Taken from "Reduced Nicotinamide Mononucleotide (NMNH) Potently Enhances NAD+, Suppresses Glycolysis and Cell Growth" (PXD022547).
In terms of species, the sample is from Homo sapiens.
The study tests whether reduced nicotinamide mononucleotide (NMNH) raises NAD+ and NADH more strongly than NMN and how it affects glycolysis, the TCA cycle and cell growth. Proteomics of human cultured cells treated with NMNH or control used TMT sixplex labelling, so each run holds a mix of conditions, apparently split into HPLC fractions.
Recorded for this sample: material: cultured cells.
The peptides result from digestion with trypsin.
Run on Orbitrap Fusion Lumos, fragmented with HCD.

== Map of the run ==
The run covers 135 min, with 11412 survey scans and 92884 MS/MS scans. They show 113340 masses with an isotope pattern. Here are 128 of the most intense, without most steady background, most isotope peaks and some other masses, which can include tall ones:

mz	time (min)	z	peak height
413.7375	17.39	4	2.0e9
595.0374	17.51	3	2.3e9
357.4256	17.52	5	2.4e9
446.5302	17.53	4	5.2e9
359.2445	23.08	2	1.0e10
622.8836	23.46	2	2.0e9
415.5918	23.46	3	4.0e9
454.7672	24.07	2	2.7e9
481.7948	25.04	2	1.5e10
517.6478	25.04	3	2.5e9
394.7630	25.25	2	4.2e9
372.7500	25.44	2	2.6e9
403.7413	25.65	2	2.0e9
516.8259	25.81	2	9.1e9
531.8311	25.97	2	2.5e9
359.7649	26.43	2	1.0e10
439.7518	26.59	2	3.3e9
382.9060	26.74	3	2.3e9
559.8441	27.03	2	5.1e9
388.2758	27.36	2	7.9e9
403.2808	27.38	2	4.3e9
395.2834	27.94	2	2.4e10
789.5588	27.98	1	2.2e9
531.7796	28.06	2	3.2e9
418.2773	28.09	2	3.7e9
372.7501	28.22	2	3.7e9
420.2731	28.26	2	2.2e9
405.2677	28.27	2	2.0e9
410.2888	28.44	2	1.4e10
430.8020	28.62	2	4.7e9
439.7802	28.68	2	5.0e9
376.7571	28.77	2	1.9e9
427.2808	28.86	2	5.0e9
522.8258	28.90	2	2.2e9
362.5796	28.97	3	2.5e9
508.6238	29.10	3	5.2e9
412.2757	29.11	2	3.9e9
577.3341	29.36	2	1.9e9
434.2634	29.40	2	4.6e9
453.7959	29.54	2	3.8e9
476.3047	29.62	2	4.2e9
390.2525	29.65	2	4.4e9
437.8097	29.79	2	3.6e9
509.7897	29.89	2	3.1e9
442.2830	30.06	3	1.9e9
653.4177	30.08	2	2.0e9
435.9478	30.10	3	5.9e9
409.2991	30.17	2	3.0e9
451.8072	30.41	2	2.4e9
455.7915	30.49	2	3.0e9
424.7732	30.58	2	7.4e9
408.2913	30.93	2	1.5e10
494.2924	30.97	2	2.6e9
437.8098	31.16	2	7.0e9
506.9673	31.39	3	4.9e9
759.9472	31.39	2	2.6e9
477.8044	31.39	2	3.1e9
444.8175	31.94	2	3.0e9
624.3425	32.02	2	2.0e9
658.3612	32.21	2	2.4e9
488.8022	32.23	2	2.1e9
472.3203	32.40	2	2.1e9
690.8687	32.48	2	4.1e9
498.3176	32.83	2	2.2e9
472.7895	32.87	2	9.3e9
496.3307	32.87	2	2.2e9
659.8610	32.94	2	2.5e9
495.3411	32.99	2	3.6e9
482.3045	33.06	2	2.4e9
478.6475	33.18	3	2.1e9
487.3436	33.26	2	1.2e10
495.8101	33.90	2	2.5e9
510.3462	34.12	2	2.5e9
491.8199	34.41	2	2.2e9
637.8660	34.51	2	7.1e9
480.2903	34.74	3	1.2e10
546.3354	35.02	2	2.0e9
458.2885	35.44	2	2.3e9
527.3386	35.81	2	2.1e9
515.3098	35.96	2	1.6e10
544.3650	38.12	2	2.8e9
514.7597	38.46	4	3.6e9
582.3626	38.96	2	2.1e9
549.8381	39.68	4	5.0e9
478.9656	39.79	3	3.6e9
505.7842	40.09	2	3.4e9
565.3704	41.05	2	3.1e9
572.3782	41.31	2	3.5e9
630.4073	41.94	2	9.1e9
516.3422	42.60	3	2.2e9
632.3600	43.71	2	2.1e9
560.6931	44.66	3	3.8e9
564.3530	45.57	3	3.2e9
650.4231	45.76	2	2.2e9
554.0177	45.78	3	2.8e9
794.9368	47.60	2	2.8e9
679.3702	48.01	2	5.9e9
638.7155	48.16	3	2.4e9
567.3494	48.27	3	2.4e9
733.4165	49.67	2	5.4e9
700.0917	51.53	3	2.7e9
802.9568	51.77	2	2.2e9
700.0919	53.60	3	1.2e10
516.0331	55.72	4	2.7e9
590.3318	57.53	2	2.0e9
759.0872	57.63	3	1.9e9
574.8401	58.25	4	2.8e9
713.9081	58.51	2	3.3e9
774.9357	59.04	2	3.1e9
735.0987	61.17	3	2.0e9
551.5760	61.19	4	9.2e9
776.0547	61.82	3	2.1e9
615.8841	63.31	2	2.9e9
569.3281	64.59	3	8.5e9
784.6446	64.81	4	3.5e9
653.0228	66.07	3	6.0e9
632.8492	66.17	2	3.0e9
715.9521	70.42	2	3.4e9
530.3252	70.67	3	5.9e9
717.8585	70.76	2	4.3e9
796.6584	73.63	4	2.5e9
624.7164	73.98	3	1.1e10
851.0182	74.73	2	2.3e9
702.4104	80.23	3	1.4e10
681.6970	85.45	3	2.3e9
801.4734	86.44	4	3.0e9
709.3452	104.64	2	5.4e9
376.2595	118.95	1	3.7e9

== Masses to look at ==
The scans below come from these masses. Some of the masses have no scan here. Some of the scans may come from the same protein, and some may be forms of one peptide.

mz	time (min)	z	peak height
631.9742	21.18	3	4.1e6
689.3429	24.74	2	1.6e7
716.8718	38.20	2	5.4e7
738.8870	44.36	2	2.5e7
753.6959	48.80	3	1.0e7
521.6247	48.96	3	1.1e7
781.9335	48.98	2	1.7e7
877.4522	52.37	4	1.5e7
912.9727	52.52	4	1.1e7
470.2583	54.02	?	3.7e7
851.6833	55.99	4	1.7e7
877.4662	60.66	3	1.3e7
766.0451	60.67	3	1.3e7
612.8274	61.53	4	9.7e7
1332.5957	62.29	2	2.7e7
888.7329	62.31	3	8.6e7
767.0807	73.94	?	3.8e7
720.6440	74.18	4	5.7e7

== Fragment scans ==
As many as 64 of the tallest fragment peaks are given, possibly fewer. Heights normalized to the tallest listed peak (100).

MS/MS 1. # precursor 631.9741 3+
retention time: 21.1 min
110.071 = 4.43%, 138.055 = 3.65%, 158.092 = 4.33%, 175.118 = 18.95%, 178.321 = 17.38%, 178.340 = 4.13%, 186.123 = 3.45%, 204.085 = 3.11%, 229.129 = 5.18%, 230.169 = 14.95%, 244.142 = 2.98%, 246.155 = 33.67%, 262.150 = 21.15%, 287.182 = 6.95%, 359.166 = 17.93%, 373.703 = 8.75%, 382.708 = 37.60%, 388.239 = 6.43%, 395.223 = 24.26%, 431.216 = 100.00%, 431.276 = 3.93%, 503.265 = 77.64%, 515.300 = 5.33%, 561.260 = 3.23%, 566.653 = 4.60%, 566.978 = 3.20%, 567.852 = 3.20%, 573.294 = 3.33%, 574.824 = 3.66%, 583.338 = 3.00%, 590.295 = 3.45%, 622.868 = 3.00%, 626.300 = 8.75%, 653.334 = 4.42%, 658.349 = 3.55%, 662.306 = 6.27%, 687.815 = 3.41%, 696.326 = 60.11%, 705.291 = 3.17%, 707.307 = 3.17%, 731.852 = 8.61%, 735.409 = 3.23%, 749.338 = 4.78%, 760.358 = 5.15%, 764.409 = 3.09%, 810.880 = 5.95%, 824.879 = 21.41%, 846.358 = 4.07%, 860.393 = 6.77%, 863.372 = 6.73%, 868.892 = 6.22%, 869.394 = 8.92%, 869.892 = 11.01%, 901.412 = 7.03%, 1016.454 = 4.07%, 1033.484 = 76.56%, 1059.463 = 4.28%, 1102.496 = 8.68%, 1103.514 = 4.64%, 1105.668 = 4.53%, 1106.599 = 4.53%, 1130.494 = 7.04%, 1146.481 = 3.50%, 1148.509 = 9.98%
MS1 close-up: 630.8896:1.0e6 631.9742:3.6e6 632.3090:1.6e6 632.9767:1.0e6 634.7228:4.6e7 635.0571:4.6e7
First choice: [TMT6plex]-SADSRN[Deamidated]GLNSTEGEAR (prob. 99%)
Protein: BTB/POZ domain-containing protein KCTD3 (KCTD3, Q9Y597)
Ions assigned: [(158.092, "y1-NH3"), (175.118, "y1"), (229.129, "y2-NH3"), (230.169, "cleaved tag"), (246.155, "y2"), (359.166, "int DSR"), (373.703, "b5++"), (388.239, "b2"), (431.216, "b6++"), (503.265, "b3"), (561.260, "y5"), (573.294, "b9++"), (590.295, "b4"), (626.300, "parent-NH3+++"), (662.306, "y6"), (687.815, "y13-NH3++"), (696.326, "y13++"), (731.852, "b12++"), (749.338, "y7"), (760.358, "b13++"), (824.879, "b14++"), (846.358, "y8-NH3"), (860.393, "b15++"), (863.372, "y8"), (901.412, "b7-NH3"), (1016.454, "y10-NH3"), (1033.484, "y10"), (1130.494, "y11-H2O"), (1148.509, "y11")]

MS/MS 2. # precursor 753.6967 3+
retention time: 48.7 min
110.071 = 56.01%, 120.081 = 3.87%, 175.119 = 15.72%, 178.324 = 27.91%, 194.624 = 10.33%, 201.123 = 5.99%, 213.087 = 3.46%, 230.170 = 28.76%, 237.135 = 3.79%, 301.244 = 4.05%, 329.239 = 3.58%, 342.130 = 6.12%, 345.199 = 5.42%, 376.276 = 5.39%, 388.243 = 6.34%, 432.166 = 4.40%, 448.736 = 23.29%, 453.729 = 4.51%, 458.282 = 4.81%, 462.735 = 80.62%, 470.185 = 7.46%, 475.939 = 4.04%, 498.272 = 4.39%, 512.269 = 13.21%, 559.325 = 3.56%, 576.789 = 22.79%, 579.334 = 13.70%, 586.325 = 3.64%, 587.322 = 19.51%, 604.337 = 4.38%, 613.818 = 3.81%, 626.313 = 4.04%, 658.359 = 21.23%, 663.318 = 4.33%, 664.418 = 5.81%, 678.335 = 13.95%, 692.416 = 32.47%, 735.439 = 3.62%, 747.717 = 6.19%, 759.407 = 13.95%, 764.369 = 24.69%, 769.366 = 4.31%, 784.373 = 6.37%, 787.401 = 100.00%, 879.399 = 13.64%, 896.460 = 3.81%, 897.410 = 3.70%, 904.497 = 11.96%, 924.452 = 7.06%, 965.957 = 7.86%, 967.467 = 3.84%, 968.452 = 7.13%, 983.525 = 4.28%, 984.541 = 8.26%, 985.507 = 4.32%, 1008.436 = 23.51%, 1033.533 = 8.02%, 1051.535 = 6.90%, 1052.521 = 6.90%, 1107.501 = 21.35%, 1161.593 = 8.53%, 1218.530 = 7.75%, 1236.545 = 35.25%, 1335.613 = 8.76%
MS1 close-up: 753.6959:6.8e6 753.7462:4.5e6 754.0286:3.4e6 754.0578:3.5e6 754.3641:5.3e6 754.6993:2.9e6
First choice: [TMT6plex]-DLEAEHVEVEDTTLNRC[Carbamidomethyl] (prob. 99%)
Protein: BolA-like protein 2 (BOLA2, Q9H3K6)
Ions assigned: [(110.071, "Imm-H"), (230.170, "cleaved tag"), (237.135, "int HV"), (345.199, "b1"), (432.166, "y3-NH3"), (453.729, "b6-H2O++"), (458.282, "b2"), (462.735, "b6++"), (512.269, "b7++"), (559.325, "a3"), (576.789, "b8++"), (587.322, "b3"), (626.313, "b9++"), (658.359, "b4"), (663.318, "y5"), (759.407, "a5"), (764.369, "y6"), (787.401, "b5"), (879.399, "y7"), (896.460, "a6"), (924.452, "b6"), (1008.436, "y8"), (1107.501, "y9"), (1218.530, "y10-H2O"), (1236.545, "y10"), (1335.613, "y11")]

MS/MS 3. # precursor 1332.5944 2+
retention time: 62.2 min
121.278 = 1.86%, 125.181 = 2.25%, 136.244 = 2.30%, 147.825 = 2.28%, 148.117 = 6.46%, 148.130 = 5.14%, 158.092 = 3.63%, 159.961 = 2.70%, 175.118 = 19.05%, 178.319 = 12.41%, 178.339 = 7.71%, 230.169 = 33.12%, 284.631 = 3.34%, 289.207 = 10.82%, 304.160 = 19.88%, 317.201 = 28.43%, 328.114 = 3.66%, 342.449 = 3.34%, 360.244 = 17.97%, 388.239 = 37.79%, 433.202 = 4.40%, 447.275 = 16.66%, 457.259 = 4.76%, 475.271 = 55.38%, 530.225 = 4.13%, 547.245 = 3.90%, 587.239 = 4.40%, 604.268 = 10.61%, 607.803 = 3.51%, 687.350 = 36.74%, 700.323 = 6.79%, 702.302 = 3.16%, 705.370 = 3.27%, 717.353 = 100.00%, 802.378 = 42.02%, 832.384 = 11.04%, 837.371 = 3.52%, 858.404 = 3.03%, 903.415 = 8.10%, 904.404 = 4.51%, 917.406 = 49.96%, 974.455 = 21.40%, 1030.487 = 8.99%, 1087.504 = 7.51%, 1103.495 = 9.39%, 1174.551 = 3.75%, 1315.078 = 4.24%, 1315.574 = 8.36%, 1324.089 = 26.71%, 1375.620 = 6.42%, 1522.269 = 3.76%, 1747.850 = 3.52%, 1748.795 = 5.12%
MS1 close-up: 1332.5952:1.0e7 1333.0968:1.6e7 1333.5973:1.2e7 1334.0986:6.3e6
First choice: [TMT6plex]-SASPDDDLGSSNWEAADLGNEER (prob. 99%)
Protein: Small acidic protein (SMAP, O00193)
Ions assigned: [(158.092, "y1-NH3"), (175.118, "y1"), (230.169, "cleaved tag"), (289.207, "a1"), (304.160, "y2"), (317.201, "b1"), (328.114, "int PDD"), (360.244, "a2"), (388.239, "b2"), (433.202, "y3"), (447.275, "a3"), (457.259, "b3-H2O"), (475.271, "b3"), (530.225, "y4-NH3"), (547.245, "y4"), (587.239, "y5-NH3"), (604.268, "y5"), (687.350, "b5"), (700.323, "y6-NH3"), (702.302, "y12++"), (717.353, "y6"), (802.378, "b6"), (832.384, "y7"), (903.415, "y8"), (917.406, "b7"), (974.455, "y9"), (1030.487, "b8"), (1087.504, "b9"), (1103.495, "y10"), (1174.551, "b10"), (1324.089, "parent-NH3++"), (1375.620, "b12")]

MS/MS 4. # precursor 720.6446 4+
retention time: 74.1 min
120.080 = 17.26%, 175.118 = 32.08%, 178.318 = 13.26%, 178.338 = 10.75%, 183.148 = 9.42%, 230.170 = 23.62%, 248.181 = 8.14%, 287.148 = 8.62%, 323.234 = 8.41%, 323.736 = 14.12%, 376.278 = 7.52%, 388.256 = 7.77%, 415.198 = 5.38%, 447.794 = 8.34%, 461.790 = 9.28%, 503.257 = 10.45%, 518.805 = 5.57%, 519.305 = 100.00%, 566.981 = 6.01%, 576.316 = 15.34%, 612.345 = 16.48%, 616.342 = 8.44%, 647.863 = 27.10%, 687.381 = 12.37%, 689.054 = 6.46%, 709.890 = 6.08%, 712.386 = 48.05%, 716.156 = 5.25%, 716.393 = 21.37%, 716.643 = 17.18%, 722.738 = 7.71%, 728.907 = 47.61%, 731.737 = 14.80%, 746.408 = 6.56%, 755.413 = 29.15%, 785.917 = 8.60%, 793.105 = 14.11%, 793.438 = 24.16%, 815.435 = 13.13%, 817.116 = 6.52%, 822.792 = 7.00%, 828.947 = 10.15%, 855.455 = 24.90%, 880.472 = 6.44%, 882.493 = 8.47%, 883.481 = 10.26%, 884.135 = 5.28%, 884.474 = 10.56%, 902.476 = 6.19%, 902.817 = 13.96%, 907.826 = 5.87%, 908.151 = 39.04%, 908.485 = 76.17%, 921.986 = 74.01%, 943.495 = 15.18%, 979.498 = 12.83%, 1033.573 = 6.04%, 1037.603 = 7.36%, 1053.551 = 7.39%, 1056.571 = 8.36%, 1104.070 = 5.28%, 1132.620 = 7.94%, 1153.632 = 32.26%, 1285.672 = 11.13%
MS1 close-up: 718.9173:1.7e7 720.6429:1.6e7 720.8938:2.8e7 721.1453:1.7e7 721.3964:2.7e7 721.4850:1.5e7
First choice: [TMT6plex]-SK[TMT6plex]TFDWAEFRPIQQALAQER (prob. 99%)
Protein: Myosin phosphatase Rho-interacting protein (MPRIP, Q6WCQ1)
Ions assigned: [(120.080, "Imm-F"), (175.118, "y1"), (230.170, "cleaved tag"), (388.256, "b3++"), (415.198, "y3-NH3"), (461.790, "b4++"), (503.257, "y4"), (519.305, "b5++"), (576.316, "b10+++"), (612.345, "b6++"), (616.342, "y5"), (647.863, "b7++"), (687.381, "y6"), (689.054, "b13+++"), (712.386, "b8++"), (716.393, "parent-NH3++++"), (716.643, "parent-NH3++++ isotope"), (728.907, "y12++"), (731.737, "b14+++"), (755.413, "b15+++"), (785.917, "b9++"), (793.105, "b16+++"), (793.438, "y13++"), (815.435, "y7"), (828.947, "y14++"), (855.455, "b10-NH3++"), (902.476, "b19+++"), (902.817, "b19+++ isotope"), (921.986, "y15++"), (943.495, "y8"), (979.498, "y16++"), (1037.603, "b5"), (1056.571, "y9"), (1132.620, "b15++"), (1153.632, "y10")]

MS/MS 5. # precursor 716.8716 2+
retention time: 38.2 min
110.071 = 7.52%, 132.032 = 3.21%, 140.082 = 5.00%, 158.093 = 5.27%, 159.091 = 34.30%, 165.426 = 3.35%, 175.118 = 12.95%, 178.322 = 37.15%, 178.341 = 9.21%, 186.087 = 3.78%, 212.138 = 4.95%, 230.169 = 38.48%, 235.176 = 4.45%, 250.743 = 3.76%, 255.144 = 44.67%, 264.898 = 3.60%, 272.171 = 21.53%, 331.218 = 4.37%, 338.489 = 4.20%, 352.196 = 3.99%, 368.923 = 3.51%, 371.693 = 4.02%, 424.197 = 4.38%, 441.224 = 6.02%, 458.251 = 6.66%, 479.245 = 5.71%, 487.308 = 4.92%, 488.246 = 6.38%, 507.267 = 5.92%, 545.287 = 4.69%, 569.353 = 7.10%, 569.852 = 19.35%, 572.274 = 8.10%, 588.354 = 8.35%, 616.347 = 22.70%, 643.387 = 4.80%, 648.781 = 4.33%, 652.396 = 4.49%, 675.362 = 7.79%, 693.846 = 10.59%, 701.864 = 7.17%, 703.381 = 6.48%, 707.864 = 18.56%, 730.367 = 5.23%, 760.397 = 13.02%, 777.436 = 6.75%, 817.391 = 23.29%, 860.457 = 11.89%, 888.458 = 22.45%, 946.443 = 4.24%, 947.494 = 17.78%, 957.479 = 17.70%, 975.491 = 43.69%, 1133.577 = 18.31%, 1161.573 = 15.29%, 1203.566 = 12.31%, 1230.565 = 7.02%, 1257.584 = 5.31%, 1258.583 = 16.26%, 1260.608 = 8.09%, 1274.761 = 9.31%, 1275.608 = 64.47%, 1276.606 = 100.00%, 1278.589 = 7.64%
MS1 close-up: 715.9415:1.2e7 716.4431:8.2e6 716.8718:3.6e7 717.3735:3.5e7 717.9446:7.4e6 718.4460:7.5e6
First choice: [TMT6plex]-K[Lactyl]GESGQSWPR (prob. 75%)
Protein: Prostaglandin E synthase 3 (PTGES3, Q15185), if the peptide is right
Ions assigned: [(158.093, "y1-NH3"), (159.091, "Imm-W"), (175.118, "y1"), (186.087, "int GQ"), (230.169, "cleaved tag"), (255.144, "y2-NH3"), (272.171, "y2"), (371.693, "b5-H2O++"), (441.224, "y3-NH3"), (458.251, "y3"), (479.245, "b7-H2O++"), (487.308, "b2"), (488.246, "b7++"), (545.287, "y4"), (572.274, "b8-H2O++"), (588.354, "a3"), (616.347, "b3"), (703.381, "b4"), (707.864, "parent-H2O++"), (730.367, "y6"), (760.397, "b5"), (817.391, "y7"), (888.458, "b6"), (946.443, "y8"), (947.494, "a7"), (957.479, "b7-H2O"), (975.491, "b7"), (1133.577, "a8"), (1161.573, "b8")]

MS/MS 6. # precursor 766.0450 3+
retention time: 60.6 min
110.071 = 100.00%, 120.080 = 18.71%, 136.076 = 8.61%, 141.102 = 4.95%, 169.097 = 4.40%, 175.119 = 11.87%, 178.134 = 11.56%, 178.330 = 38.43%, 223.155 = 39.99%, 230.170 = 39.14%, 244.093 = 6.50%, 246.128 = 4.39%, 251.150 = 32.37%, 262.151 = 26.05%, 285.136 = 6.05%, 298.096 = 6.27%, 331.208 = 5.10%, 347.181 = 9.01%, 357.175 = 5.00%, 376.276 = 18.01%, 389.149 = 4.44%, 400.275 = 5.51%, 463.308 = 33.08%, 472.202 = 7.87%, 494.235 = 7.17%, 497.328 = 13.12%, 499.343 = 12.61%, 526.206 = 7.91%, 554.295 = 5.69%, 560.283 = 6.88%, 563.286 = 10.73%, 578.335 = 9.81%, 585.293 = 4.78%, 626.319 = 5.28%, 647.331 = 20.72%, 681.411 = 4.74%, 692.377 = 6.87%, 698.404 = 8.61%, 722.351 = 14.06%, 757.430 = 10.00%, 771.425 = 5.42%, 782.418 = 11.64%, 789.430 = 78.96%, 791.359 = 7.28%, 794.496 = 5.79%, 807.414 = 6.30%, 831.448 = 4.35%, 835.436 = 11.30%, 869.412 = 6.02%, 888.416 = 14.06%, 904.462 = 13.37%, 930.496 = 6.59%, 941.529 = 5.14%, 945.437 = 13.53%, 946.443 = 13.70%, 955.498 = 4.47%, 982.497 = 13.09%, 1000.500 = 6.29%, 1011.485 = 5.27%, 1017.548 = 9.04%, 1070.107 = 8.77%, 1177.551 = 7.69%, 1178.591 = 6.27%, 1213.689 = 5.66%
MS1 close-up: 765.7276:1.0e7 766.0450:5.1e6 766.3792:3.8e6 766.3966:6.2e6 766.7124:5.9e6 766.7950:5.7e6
First choice: HLNEIDLFHC[Carbamidomethyl]IDPNDSK[TMT6plex] (prob. 99%)
Protein: Prostaglandin E synthase 3 (PTGES3, Q15185)
Ions assigned: [(110.071, "Imm-H"), (120.080, "Imm-F"), (223.155, "a2"), (230.170, "cleaved tag"), (244.093, "int NE"), (251.150, "b2"), (285.136, "int FH"), (298.096, "int HC[Carbamidomethyl]"), (347.181, "b3-H2O"), (357.175, "int LNE"), (376.276, "y1"), (389.149, "int C[Carbamidomethyl]ID"), (463.308, "y2"), (472.202, "int NEID"), (494.235, "b4"), (526.206, "int HC[Carbamidomethyl]ID"), (560.283, "b9++"), (578.335, "y3"), (692.377, "y4"), (722.351, "b6"), (771.425, "y5-H2O"), (789.430, "y5"), (835.436, "b7"), (904.462, "y6"), (982.497, "b8"), (1017.548, "y7")]

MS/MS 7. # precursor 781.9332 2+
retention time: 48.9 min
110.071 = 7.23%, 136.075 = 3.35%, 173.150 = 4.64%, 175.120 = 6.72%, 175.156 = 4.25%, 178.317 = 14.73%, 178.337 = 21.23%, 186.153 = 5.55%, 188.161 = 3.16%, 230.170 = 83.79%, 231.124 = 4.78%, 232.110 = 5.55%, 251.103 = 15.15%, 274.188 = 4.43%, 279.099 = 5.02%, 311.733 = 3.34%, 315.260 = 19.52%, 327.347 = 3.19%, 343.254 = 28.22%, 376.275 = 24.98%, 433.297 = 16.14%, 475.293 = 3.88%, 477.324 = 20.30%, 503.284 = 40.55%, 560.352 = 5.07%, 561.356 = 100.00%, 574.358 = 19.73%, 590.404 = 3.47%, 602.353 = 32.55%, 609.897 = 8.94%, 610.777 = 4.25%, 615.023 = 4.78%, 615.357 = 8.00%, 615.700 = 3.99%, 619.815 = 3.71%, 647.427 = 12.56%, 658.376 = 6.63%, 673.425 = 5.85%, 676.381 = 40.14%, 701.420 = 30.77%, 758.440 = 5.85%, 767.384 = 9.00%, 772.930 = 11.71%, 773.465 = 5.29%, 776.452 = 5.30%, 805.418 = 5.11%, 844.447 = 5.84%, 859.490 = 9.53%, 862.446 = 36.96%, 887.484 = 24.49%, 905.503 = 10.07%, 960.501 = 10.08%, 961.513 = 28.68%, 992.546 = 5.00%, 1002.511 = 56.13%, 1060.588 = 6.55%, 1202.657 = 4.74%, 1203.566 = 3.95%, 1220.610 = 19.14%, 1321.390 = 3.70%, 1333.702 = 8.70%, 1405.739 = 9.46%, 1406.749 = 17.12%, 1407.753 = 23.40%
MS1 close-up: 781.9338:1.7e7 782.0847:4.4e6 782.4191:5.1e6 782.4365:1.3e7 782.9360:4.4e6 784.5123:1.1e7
First choice: [TMT6plex]-IC[Carbamidomethyl]VVGEN[Deamidated]GAGK[TMT6plex] (prob. 99%)
Protein: ATP-binding cassette sub-family F member 3 (ABCF3, Q9NUQ8)
Ions assigned: [(230.170, "cleaved tag"), (315.260, "a1"), (343.254, "b1"), (376.275, "y1"), (433.297, "y2"), (475.293, "a2"), (503.284, "b2"), (561.356, "y4"), (574.358, "a3"), (602.353, "b3"), (673.425, "a4"), (676.381, "y5"), (701.420, "b4"), (758.440, "b5"), (772.930, "parent-H2O++"), (805.418, "y6"), (859.490, "a6"), (862.446, "y7"), (887.484, "b6"), (961.513, "y8"), (1002.511, "b7"), (1060.588, "y9"), (1220.610, "y10")]

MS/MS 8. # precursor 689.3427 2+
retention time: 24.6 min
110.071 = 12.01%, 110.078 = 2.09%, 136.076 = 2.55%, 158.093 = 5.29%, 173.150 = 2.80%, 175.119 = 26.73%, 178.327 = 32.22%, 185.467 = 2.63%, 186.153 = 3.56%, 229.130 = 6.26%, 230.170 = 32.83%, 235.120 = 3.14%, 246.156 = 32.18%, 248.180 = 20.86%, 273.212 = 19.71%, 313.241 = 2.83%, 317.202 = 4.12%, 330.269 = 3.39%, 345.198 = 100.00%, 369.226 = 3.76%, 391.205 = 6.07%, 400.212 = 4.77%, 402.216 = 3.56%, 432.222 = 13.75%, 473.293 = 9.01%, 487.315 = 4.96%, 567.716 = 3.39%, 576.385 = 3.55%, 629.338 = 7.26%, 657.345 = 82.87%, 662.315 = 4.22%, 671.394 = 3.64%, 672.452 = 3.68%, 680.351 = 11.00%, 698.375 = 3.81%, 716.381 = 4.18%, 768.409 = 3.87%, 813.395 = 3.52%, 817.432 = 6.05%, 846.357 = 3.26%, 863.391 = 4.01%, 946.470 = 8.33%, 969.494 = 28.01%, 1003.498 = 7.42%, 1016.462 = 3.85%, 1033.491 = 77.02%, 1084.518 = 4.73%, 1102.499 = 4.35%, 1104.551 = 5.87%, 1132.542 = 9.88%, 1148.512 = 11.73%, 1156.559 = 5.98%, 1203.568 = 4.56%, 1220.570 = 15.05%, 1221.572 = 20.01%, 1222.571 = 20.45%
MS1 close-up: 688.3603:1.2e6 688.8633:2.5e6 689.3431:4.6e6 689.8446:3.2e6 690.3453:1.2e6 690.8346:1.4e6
Against scan 1, this peptide measures about 516.23 Da lighter. Recurring here: that scan's y1, y2, y6, y8 and y10.
First choice: [TMT6plex]-N[Deamidated]GLNSTEGEAR (prob. 99%)
Protein: BTB/POZ domain-containing protein KCTD3 (KCTD3, Q9Y597)
Ions assigned: [(158.093, "y1-NH3"), (175.119, "y1"), (229.130, "y2-NH3"), (230.170, "cleaved tag"), (246.156, "y2"), (317.202, "a1"), (345.198, "b1"), (402.216, "b2"), (432.222, "y4"), (487.315, "a3"), (629.338, "b4"), (662.315, "y6"), (680.351, "parent-H2O++"), (698.375, "b5-H2O"), (716.381, "b5"), (817.432, "b6"), (846.357, "y8-NH3"), (863.391, "y8"), (946.470, "b7"), (1003.498, "b8"), (1016.462, "y10-NH3"), (1033.491, "y10"), (1132.542, "b9"), (1203.568, "b10")]

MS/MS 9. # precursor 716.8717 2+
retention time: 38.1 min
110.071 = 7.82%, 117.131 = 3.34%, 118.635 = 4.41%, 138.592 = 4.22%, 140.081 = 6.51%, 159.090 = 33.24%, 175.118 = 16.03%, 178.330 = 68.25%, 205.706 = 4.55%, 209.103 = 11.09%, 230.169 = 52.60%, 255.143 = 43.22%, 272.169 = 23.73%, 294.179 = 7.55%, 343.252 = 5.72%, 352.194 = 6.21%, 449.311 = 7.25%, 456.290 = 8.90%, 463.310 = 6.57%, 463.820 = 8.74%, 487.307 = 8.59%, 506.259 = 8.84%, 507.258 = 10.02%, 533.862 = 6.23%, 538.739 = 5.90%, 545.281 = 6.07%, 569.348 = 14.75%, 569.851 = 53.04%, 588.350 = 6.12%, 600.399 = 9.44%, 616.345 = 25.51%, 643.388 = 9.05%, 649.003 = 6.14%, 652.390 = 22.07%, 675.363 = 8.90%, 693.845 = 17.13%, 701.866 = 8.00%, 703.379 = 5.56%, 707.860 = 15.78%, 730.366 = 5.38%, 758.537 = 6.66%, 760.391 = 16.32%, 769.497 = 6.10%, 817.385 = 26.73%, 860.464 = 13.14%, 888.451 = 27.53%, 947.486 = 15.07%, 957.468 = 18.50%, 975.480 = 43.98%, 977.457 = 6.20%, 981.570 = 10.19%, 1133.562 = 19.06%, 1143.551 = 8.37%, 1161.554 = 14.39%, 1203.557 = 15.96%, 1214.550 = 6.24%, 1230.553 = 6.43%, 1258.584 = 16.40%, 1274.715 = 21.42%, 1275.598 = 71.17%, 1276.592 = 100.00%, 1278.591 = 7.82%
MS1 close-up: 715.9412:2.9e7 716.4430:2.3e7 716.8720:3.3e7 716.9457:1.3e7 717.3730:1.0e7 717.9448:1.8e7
First choice: [TMT6plex]-K[Lactyl]GESGQSWPR (prob. 75%)
Protein: Prostaglandin E synthase 3 (PTGES3, Q15185), if the peptide is right
Ions assigned: [(159.090, "Imm-W"), (175.118, "y1"), (230.169, "cleaved tag"), (255.143, "y2-NH3"), (272.169, "y2"), (487.307, "b2"), (545.281, "y4"), (588.350, "a3"), (616.345, "b3"), (703.379, "b4"), (707.860, "parent-H2O++"), (730.366, "y6"), (760.391, "b5"), (817.385, "y7"), (860.464, "a6"), (888.451, "b6"), (947.486, "a7"), (957.468, "b7-H2O"), (975.480, "b7"), (1133.562, "a8"), (1143.551, "b8-H2O"), (1161.554, "b8")]

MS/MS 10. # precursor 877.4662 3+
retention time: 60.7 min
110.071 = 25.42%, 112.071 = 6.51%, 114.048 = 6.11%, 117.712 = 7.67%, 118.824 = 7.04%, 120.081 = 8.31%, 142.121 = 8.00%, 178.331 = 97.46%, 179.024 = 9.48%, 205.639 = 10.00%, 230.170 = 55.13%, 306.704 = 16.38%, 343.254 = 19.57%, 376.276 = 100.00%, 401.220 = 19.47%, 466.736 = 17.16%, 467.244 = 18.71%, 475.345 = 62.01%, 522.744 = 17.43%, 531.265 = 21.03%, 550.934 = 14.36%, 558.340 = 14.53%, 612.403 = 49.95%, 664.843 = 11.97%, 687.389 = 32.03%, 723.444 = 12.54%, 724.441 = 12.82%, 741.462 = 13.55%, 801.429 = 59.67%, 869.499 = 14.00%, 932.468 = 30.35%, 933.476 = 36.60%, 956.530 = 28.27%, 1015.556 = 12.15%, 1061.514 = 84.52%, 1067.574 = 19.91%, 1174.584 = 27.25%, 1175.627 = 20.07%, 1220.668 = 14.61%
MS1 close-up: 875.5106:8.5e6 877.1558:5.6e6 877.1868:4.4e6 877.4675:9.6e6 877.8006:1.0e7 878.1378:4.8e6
First choice: [TMT6plex]-LTNENMEITSALQSEQHVK[TMT6plex] (prob. 99%)
Protein: Golgin subfamily A member 2 (GOLGA2, Q08379)
Ions assigned: [(110.071, "Imm-H"), (230.170, "cleaved tag"), (306.704, "y3++"), (343.254, "b1"), (376.276, "y1"), (475.345, "y2"), (558.340, "b3"), (612.403, "y3"), (687.389, "b4"), (723.444, "y4-NH3"), (801.429, "b5"), (869.499, "y5"), (932.468, "b6"), (956.530, "y6"), (1061.514, "b7"), (1067.574, "y7-NH3"), (1174.584, "b8")]

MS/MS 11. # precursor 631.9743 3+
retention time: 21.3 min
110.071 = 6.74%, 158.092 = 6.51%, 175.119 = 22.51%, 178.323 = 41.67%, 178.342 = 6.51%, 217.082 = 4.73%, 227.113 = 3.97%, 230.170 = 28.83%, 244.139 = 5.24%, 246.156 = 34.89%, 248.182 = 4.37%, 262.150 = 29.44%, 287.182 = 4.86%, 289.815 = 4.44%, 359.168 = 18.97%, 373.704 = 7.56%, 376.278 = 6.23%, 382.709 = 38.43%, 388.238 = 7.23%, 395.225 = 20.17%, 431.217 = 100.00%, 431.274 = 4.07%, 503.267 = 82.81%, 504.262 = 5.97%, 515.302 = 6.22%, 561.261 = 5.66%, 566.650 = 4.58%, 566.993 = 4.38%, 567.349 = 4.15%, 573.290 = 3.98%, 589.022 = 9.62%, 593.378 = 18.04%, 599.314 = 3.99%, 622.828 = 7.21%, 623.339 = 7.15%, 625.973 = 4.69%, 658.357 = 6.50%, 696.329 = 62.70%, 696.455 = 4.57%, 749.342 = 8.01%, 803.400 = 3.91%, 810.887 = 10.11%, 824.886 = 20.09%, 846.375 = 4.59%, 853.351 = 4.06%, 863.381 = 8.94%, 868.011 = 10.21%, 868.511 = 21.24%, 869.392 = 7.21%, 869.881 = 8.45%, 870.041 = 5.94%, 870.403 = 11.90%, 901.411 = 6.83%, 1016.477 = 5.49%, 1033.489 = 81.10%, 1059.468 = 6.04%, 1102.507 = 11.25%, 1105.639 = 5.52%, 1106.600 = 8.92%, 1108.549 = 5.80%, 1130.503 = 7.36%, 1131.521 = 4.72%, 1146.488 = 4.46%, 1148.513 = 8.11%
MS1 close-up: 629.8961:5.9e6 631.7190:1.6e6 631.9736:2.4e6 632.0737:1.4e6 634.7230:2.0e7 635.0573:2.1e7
The same precursor as scan 1 and at about the same time. Shared peaks include that scan's y1, y2, y5, y7, y8, y10, y11 and y13++.
First choice: [TMT6plex]-SADSRN[Deamidated]GLNSTEGEAR (prob. 99%)
Protein: BTB/POZ domain-containing protein KCTD3 (KCTD3, Q9Y597)
Ions assigned: [(158.092, "y1-NH3"), (175.119, "y1"), (230.170, "cleaved tag"), (244.139, "int SR"), (246.156, "y2"), (359.168, "int DSR"), (373.704, "b5++"), (388.238, "b2"), (431.217, "b6++"), (503.267, "b3"), (561.261, "y5"), (573.290, "b9++"), (625.973, "parent-H2O+++"), (696.329, "y13++"), (749.342, "y7"), (824.886, "b14++"), (863.381, "y8"), (901.411, "b7-NH3"), (1033.489, "y10"), (1130.503, "y11-H2O"), (1148.513, "y11")]

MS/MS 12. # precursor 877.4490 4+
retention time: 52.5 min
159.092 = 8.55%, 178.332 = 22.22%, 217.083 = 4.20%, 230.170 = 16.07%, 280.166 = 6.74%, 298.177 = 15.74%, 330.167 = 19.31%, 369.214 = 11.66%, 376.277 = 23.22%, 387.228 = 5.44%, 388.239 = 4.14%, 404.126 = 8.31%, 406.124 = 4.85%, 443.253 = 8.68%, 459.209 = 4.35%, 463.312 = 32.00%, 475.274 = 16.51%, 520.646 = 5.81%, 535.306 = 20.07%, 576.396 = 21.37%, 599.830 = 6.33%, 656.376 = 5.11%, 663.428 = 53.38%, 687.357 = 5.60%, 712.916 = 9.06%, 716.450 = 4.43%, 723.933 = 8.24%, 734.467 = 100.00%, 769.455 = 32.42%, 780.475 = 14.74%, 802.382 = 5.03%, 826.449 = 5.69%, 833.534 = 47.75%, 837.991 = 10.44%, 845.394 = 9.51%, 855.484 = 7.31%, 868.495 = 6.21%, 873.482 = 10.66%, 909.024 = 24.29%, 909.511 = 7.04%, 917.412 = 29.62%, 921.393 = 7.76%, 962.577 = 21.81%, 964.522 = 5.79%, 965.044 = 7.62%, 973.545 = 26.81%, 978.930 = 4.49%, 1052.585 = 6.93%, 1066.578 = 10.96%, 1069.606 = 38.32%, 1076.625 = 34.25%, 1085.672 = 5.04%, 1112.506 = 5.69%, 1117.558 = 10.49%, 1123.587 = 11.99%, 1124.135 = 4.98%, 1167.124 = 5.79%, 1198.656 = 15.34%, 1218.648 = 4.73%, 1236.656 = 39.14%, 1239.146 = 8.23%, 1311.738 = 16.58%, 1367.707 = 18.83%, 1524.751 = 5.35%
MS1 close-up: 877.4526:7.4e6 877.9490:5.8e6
Against scan 3, the neutral mass is about 842.59 Da heavier. Recurring here: scan 3's b2, b3, b5, b6 and b7. Shifted by that mass, divided by the ion's charge: that scan's y12++ to 1123.587 (y15++ here).
First choice: [TMT6plex]-SASPDDDLGSSNWEAADLGNEERK[TMT6plex]QK[TMT6plex] (prob. 99%)
Protein: Small acidic protein (SMAP, O00193)
Ions assigned: [(159.092, "Imm-W"), (230.170, "cleaved tag"), (376.277, "y1"), (388.239, "b2"), (475.274, "b3"), (520.646, "y9+++"), (687.357, "b5"), (723.933, "y8++"), (780.475, "y9++"), (802.382, "b6"), (826.449, "y18+++"), (837.991, "y10++"), (909.024, "y12++"), (917.412, "b7"), (964.522, "y13-H2O++"), (965.044, "y13-NH3++"), (973.545, "y13++"), (1066.578, "y14++"), (1123.587, "y15++"), (1167.124, "y16++"), (1239.146, "y18++")]

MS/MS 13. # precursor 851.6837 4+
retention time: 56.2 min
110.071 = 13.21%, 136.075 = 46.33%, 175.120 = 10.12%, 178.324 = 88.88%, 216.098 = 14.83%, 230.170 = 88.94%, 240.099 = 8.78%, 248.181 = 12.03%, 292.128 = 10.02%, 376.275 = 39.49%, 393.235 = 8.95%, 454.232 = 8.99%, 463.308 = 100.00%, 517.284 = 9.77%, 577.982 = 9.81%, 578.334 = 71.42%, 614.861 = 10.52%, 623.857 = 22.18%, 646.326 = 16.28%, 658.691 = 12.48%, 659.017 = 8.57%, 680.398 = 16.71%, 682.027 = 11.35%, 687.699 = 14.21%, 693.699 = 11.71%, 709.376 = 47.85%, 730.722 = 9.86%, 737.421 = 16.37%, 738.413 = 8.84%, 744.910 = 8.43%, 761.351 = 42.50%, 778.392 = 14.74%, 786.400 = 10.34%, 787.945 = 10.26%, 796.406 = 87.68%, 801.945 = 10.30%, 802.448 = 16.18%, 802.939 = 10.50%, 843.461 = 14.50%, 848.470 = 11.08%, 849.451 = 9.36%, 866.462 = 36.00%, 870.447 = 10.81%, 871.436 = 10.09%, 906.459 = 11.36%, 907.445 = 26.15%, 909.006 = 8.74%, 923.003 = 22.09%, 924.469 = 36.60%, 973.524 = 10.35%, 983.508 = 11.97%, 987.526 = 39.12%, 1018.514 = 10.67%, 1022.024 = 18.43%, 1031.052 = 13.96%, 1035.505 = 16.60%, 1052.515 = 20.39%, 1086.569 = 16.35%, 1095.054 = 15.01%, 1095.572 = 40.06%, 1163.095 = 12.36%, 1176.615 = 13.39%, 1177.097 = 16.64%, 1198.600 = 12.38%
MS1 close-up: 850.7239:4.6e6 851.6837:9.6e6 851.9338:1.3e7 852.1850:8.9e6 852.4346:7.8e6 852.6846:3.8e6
First choice: TGEEDK[TMT6plex]K[TMT6plex]INEELESQYQQSMDSK[TMT6plex] (prob. 99%)
Protein: Small acidic protein (SMAP, O00193)
Ions assigned: [(136.075, "Imm-Y"), (216.098, "int SQ"), (230.170, "cleaved tag"), (292.128, "int QY"), (376.275, "y1"), (463.308, "y2"), (577.982, "b11+++"), (578.334, "y3"), (623.857, "b7++"), (658.691, "b13+++"), (680.398, "b8++"), (687.699, "b14+++"), (709.376, "y4"), (737.421, "b9++"), (778.392, "y5-H2O"), (796.406, "y5"), (801.945, "b10++"), (802.448, "b10++ isotope"), (866.462, "b11++"), (871.436, "b6-H2O"), (906.459, "y6-H2O"), (907.445, "y6-NH3"), (923.003, "b12++"), (924.469, "y6"), (987.526, "b13++"), (1022.024, "b14-H2O++"), (1031.052, "b14++"), (1035.505, "y7-NH3"), (1052.515, "y7"), (1086.569, "b15-NH3++"), (1176.615, "b16++")]

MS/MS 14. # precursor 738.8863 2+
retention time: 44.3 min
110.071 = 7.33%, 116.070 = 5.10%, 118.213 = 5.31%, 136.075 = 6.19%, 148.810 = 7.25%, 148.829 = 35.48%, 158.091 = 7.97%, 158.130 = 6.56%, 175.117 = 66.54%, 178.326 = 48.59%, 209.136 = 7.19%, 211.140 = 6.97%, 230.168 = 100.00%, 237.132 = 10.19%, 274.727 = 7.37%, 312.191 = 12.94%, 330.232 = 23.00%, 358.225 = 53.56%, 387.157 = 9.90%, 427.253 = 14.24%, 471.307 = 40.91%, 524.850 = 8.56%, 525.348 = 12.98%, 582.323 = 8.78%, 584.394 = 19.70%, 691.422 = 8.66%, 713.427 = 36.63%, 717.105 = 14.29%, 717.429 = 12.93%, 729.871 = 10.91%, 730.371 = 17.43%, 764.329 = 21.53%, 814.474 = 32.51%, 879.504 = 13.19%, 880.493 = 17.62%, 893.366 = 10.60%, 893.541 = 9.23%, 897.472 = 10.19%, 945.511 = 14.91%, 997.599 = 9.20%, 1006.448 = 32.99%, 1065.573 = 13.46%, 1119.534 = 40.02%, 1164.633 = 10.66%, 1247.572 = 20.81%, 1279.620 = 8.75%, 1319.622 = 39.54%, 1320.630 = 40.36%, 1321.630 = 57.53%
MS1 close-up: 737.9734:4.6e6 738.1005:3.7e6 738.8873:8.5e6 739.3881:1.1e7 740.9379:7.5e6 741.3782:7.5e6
First choice: [TMT6plex]-QILETMQNDR (prob. 99%)
Protein: Golgin subfamily A member 2 (GOLGA2, Q08379)
Ions assigned: [(158.091, "y1-NH3"), (175.117, "y1"), (230.168, "cleaved tag"), (330.232, "a1"), (358.225, "b1"), (387.157, "y3-NH3"), (471.307, "b2"), (584.394, "b3"), (713.427, "b4"), (729.871, "parent-H2O++"), (730.371, "parent-NH3++"), (764.329, "y6"), (814.474, "b5"), (893.366, "y7"), (945.511, "b6"), (1006.448, "y8"), (1119.534, "y9")]

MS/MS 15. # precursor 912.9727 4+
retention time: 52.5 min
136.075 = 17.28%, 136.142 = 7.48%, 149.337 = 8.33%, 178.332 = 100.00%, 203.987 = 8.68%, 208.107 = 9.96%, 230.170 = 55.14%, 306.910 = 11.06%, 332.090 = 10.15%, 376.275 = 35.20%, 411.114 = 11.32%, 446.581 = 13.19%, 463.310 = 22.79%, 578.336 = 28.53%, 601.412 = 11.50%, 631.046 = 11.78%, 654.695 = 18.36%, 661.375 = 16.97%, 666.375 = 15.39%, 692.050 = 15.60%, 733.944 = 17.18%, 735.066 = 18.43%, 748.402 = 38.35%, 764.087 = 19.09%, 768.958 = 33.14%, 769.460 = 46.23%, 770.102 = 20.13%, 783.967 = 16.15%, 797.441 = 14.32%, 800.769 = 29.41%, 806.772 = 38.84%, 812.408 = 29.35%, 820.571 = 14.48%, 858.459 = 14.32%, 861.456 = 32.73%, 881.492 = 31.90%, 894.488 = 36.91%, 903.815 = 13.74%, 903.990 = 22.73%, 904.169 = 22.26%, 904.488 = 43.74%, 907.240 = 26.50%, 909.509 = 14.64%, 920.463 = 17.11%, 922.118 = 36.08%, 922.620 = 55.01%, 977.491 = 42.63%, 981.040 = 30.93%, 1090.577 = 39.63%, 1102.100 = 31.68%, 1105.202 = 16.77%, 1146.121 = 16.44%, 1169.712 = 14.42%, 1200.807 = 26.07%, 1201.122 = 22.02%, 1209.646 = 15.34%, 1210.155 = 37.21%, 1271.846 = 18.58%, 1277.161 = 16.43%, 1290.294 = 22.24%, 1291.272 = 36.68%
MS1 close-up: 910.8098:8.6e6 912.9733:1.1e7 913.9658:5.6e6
Relative to scan 13, the neutral mass is about 245.16 Da heavier. Recurring here: that scan's y1, y2 and y3.
First choice: [TMT6plex]-TGEEDK[TMT6plex]K[TMT6plex]INEELESQYQQSM[Oxidation]DSK[TMT6plex] (prob. 90%)
Protein: Small acidic protein (SMAP, O00193)
Ions assigned: [(136.075, "Imm-Y"), (230.170, "cleaved tag"), (376.275, "y1"), (463.310, "y2"), (578.336, "y3"), (661.375, "y4-CH4SO"), (692.050, "b12+++"), (735.066, "b13+++"), (748.402, "y5-CH4SO"), (764.087, "b14+++"), (806.772, "b15+++"), (812.408, "y5"), (903.815, "b17+++"), (981.040, "b11++"), (1102.100, "b13++"), (1201.122, "b15-NH3++"), (1209.646, "b15++"), (1210.155, "b15++ isotope")]

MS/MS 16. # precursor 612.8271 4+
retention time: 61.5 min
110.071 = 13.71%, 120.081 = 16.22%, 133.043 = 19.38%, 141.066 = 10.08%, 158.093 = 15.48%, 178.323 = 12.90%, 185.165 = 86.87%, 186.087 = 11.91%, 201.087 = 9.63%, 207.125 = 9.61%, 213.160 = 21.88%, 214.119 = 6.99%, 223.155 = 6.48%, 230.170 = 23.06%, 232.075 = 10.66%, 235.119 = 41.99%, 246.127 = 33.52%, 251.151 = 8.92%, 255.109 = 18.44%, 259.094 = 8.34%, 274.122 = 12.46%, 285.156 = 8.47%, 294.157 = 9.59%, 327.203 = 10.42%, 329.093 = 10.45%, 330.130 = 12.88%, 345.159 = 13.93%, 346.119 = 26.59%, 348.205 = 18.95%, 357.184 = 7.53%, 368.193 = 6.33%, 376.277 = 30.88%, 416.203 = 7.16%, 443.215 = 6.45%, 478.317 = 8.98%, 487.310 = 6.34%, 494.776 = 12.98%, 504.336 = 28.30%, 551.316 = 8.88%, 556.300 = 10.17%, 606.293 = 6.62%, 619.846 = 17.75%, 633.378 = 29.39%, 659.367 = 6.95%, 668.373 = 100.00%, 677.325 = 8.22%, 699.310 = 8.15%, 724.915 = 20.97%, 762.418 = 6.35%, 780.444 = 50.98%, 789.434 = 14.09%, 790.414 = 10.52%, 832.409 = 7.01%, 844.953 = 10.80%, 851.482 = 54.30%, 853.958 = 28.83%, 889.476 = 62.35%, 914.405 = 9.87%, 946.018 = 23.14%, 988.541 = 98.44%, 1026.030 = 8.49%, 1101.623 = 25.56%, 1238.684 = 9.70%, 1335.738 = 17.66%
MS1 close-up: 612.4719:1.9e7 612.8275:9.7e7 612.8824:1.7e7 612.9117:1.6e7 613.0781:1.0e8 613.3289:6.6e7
First choice: LVNAC[Carbamidomethyl]LAEELPHIHAFEQK[TMT6plex] (prob. 99%)
Protein: BolA-like protein 2 (BOLA2, Q9H3K6)
Ions assigned: [(110.071, "Imm-H"), (120.081, "Imm-F"), (133.043, "Imm-C(cam)"), (158.093, "int NA-CO"), (185.165, "a2"), (186.087, "int NA"), (201.087, "int AE"), (207.125, "int PH-CO"), (213.160, "b2"), (214.119, "int VN"), (223.155, "int HI-CO"), (230.170, "cleaved tag"), (232.075, "int AC[Carbamidomethyl]"), (235.119, "int PH"), (246.127, "int C[Carbamidomethyl]L-CO"), (251.151, "int HI"), (259.094, "int EE"), (274.122, "int C[Carbamidomethyl]L"), (285.156, "int VNA"), (327.203, "b3"), (330.130, "int AEE"), (345.159, "int AC[Carbamidomethyl]L"), (346.119, "int NAC[Carbamidomethyl]"), (348.205, "int LPH"), (376.277, "y1"), (443.215, "int LAEE"), (487.310, "y2-NH3"), (494.776, "y6++"), (504.336, "y2"), (551.316, "y7++"), (556.300, "int PHIHA"), (619.846, "y8++"), (633.378, "y3"), (659.367, "y9-H2O++"), (668.373, "y9++"), (724.915, "y10++"), (780.444, "y4"), (789.434, "y11++"), (790.414, "b14-H2O++"), (844.953, "y12-H2O++"), (851.482, "y5"), (853.958, "y12++"), (889.476, "y13++"), (946.018, "y14++"), (988.541, "y6"), (1026.030, "y15++"), (1101.623, "y7"), (1238.684, "y8"), (1335.738, "y9")]

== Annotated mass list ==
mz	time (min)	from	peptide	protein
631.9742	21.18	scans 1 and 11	[TMT6plex]-SADSRN[Deamidated]GLNSTEGEAR	KCTD3
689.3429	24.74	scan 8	[TMT6plex]-N[Deamidated]GLNSTEGEAR	KCTD3
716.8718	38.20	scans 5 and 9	[TMT6plex]-K[Lactyl]GESGQSWPR (uncertain)	PTGES3, if the peptide is right
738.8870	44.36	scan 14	[TMT6plex]-QILETMQNDR	GOLGA2
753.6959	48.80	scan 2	[TMT6plex]-DLEAEHVEVEDTTLNRC[Carbamidomethyl]	BOLA2
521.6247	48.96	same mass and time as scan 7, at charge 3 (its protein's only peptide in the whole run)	[TMT6plex]-IC[Carbamidomethyl]VVGEN[Deamidated]GAGK[TMT6plex]	ABCF3 (rests on one peptide)
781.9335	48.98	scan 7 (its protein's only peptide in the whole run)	[TMT6plex]-IC[Carbamidomethyl]VVGEN[Deamidated]GAGK[TMT6plex]	ABCF3 (rests on one peptide)
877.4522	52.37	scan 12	[TMT6plex]-SASPDDDLGSSNWEAADLGNEERK[TMT6plex]QK[TMT6plex]	SMAP
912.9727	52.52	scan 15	[TMT6plex]-TGEEDK[TMT6plex]K[TMT6plex]INEELESQYQQSM[Oxidation]DSK[TMT6plex]	SMAP
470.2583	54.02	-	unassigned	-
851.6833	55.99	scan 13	TGEEDK[TMT6plex]K[TMT6plex]INEELESQYQQSMDSK[TMT6plex]	SMAP
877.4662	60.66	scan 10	[TMT6plex]-LTNENMEITSALQSEQHVK[TMT6plex]	GOLGA2
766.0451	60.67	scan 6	HLNEIDLFHC[Carbamidomethyl]IDPNDSK[TMT6plex]	PTGES3
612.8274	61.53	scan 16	LVNAC[Carbamidomethyl]LAEELPHIHAFEQK[TMT6plex]	BOLA2
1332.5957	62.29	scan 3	[TMT6plex]-SASPDDDLGSSNWEAADLGNEER	SMAP
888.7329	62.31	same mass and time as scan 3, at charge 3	[TMT6plex]-SASPDDDLGSSNWEAADLGNEER	SMAP
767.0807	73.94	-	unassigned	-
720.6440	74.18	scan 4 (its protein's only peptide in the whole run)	[TMT6plex]-SK[TMT6plex]TFDWAEFRPIQQALAQER	MPRIP (rests on one peptide)

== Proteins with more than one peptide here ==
- Scans 1, 8 and 11: 2 peptides of BTB/POZ domain-containing protein KCTD3 (KCTD3, Q9Y597). These scans cover residues 145-160 of its 815 residues.
- Scans 2 and 16: 2 peptides of BolA-like protein 2 (BOLA2, Q9H3K6). These scans cover residues 15-31 and 55-73 of its 86 residues.
- Scans 3, 12, 13 and 15: 3 peptides of Small acidic protein (SMAP, O00193). These scans cover residues 15-40 and 69-91 of its 183 residues.
- Scans 10 and 14: 2 peptides of Golgin subfamily A member 2 (GOLGA2, Q08379). These scans cover residues 523-532 and 559-577 of its 1002 residues.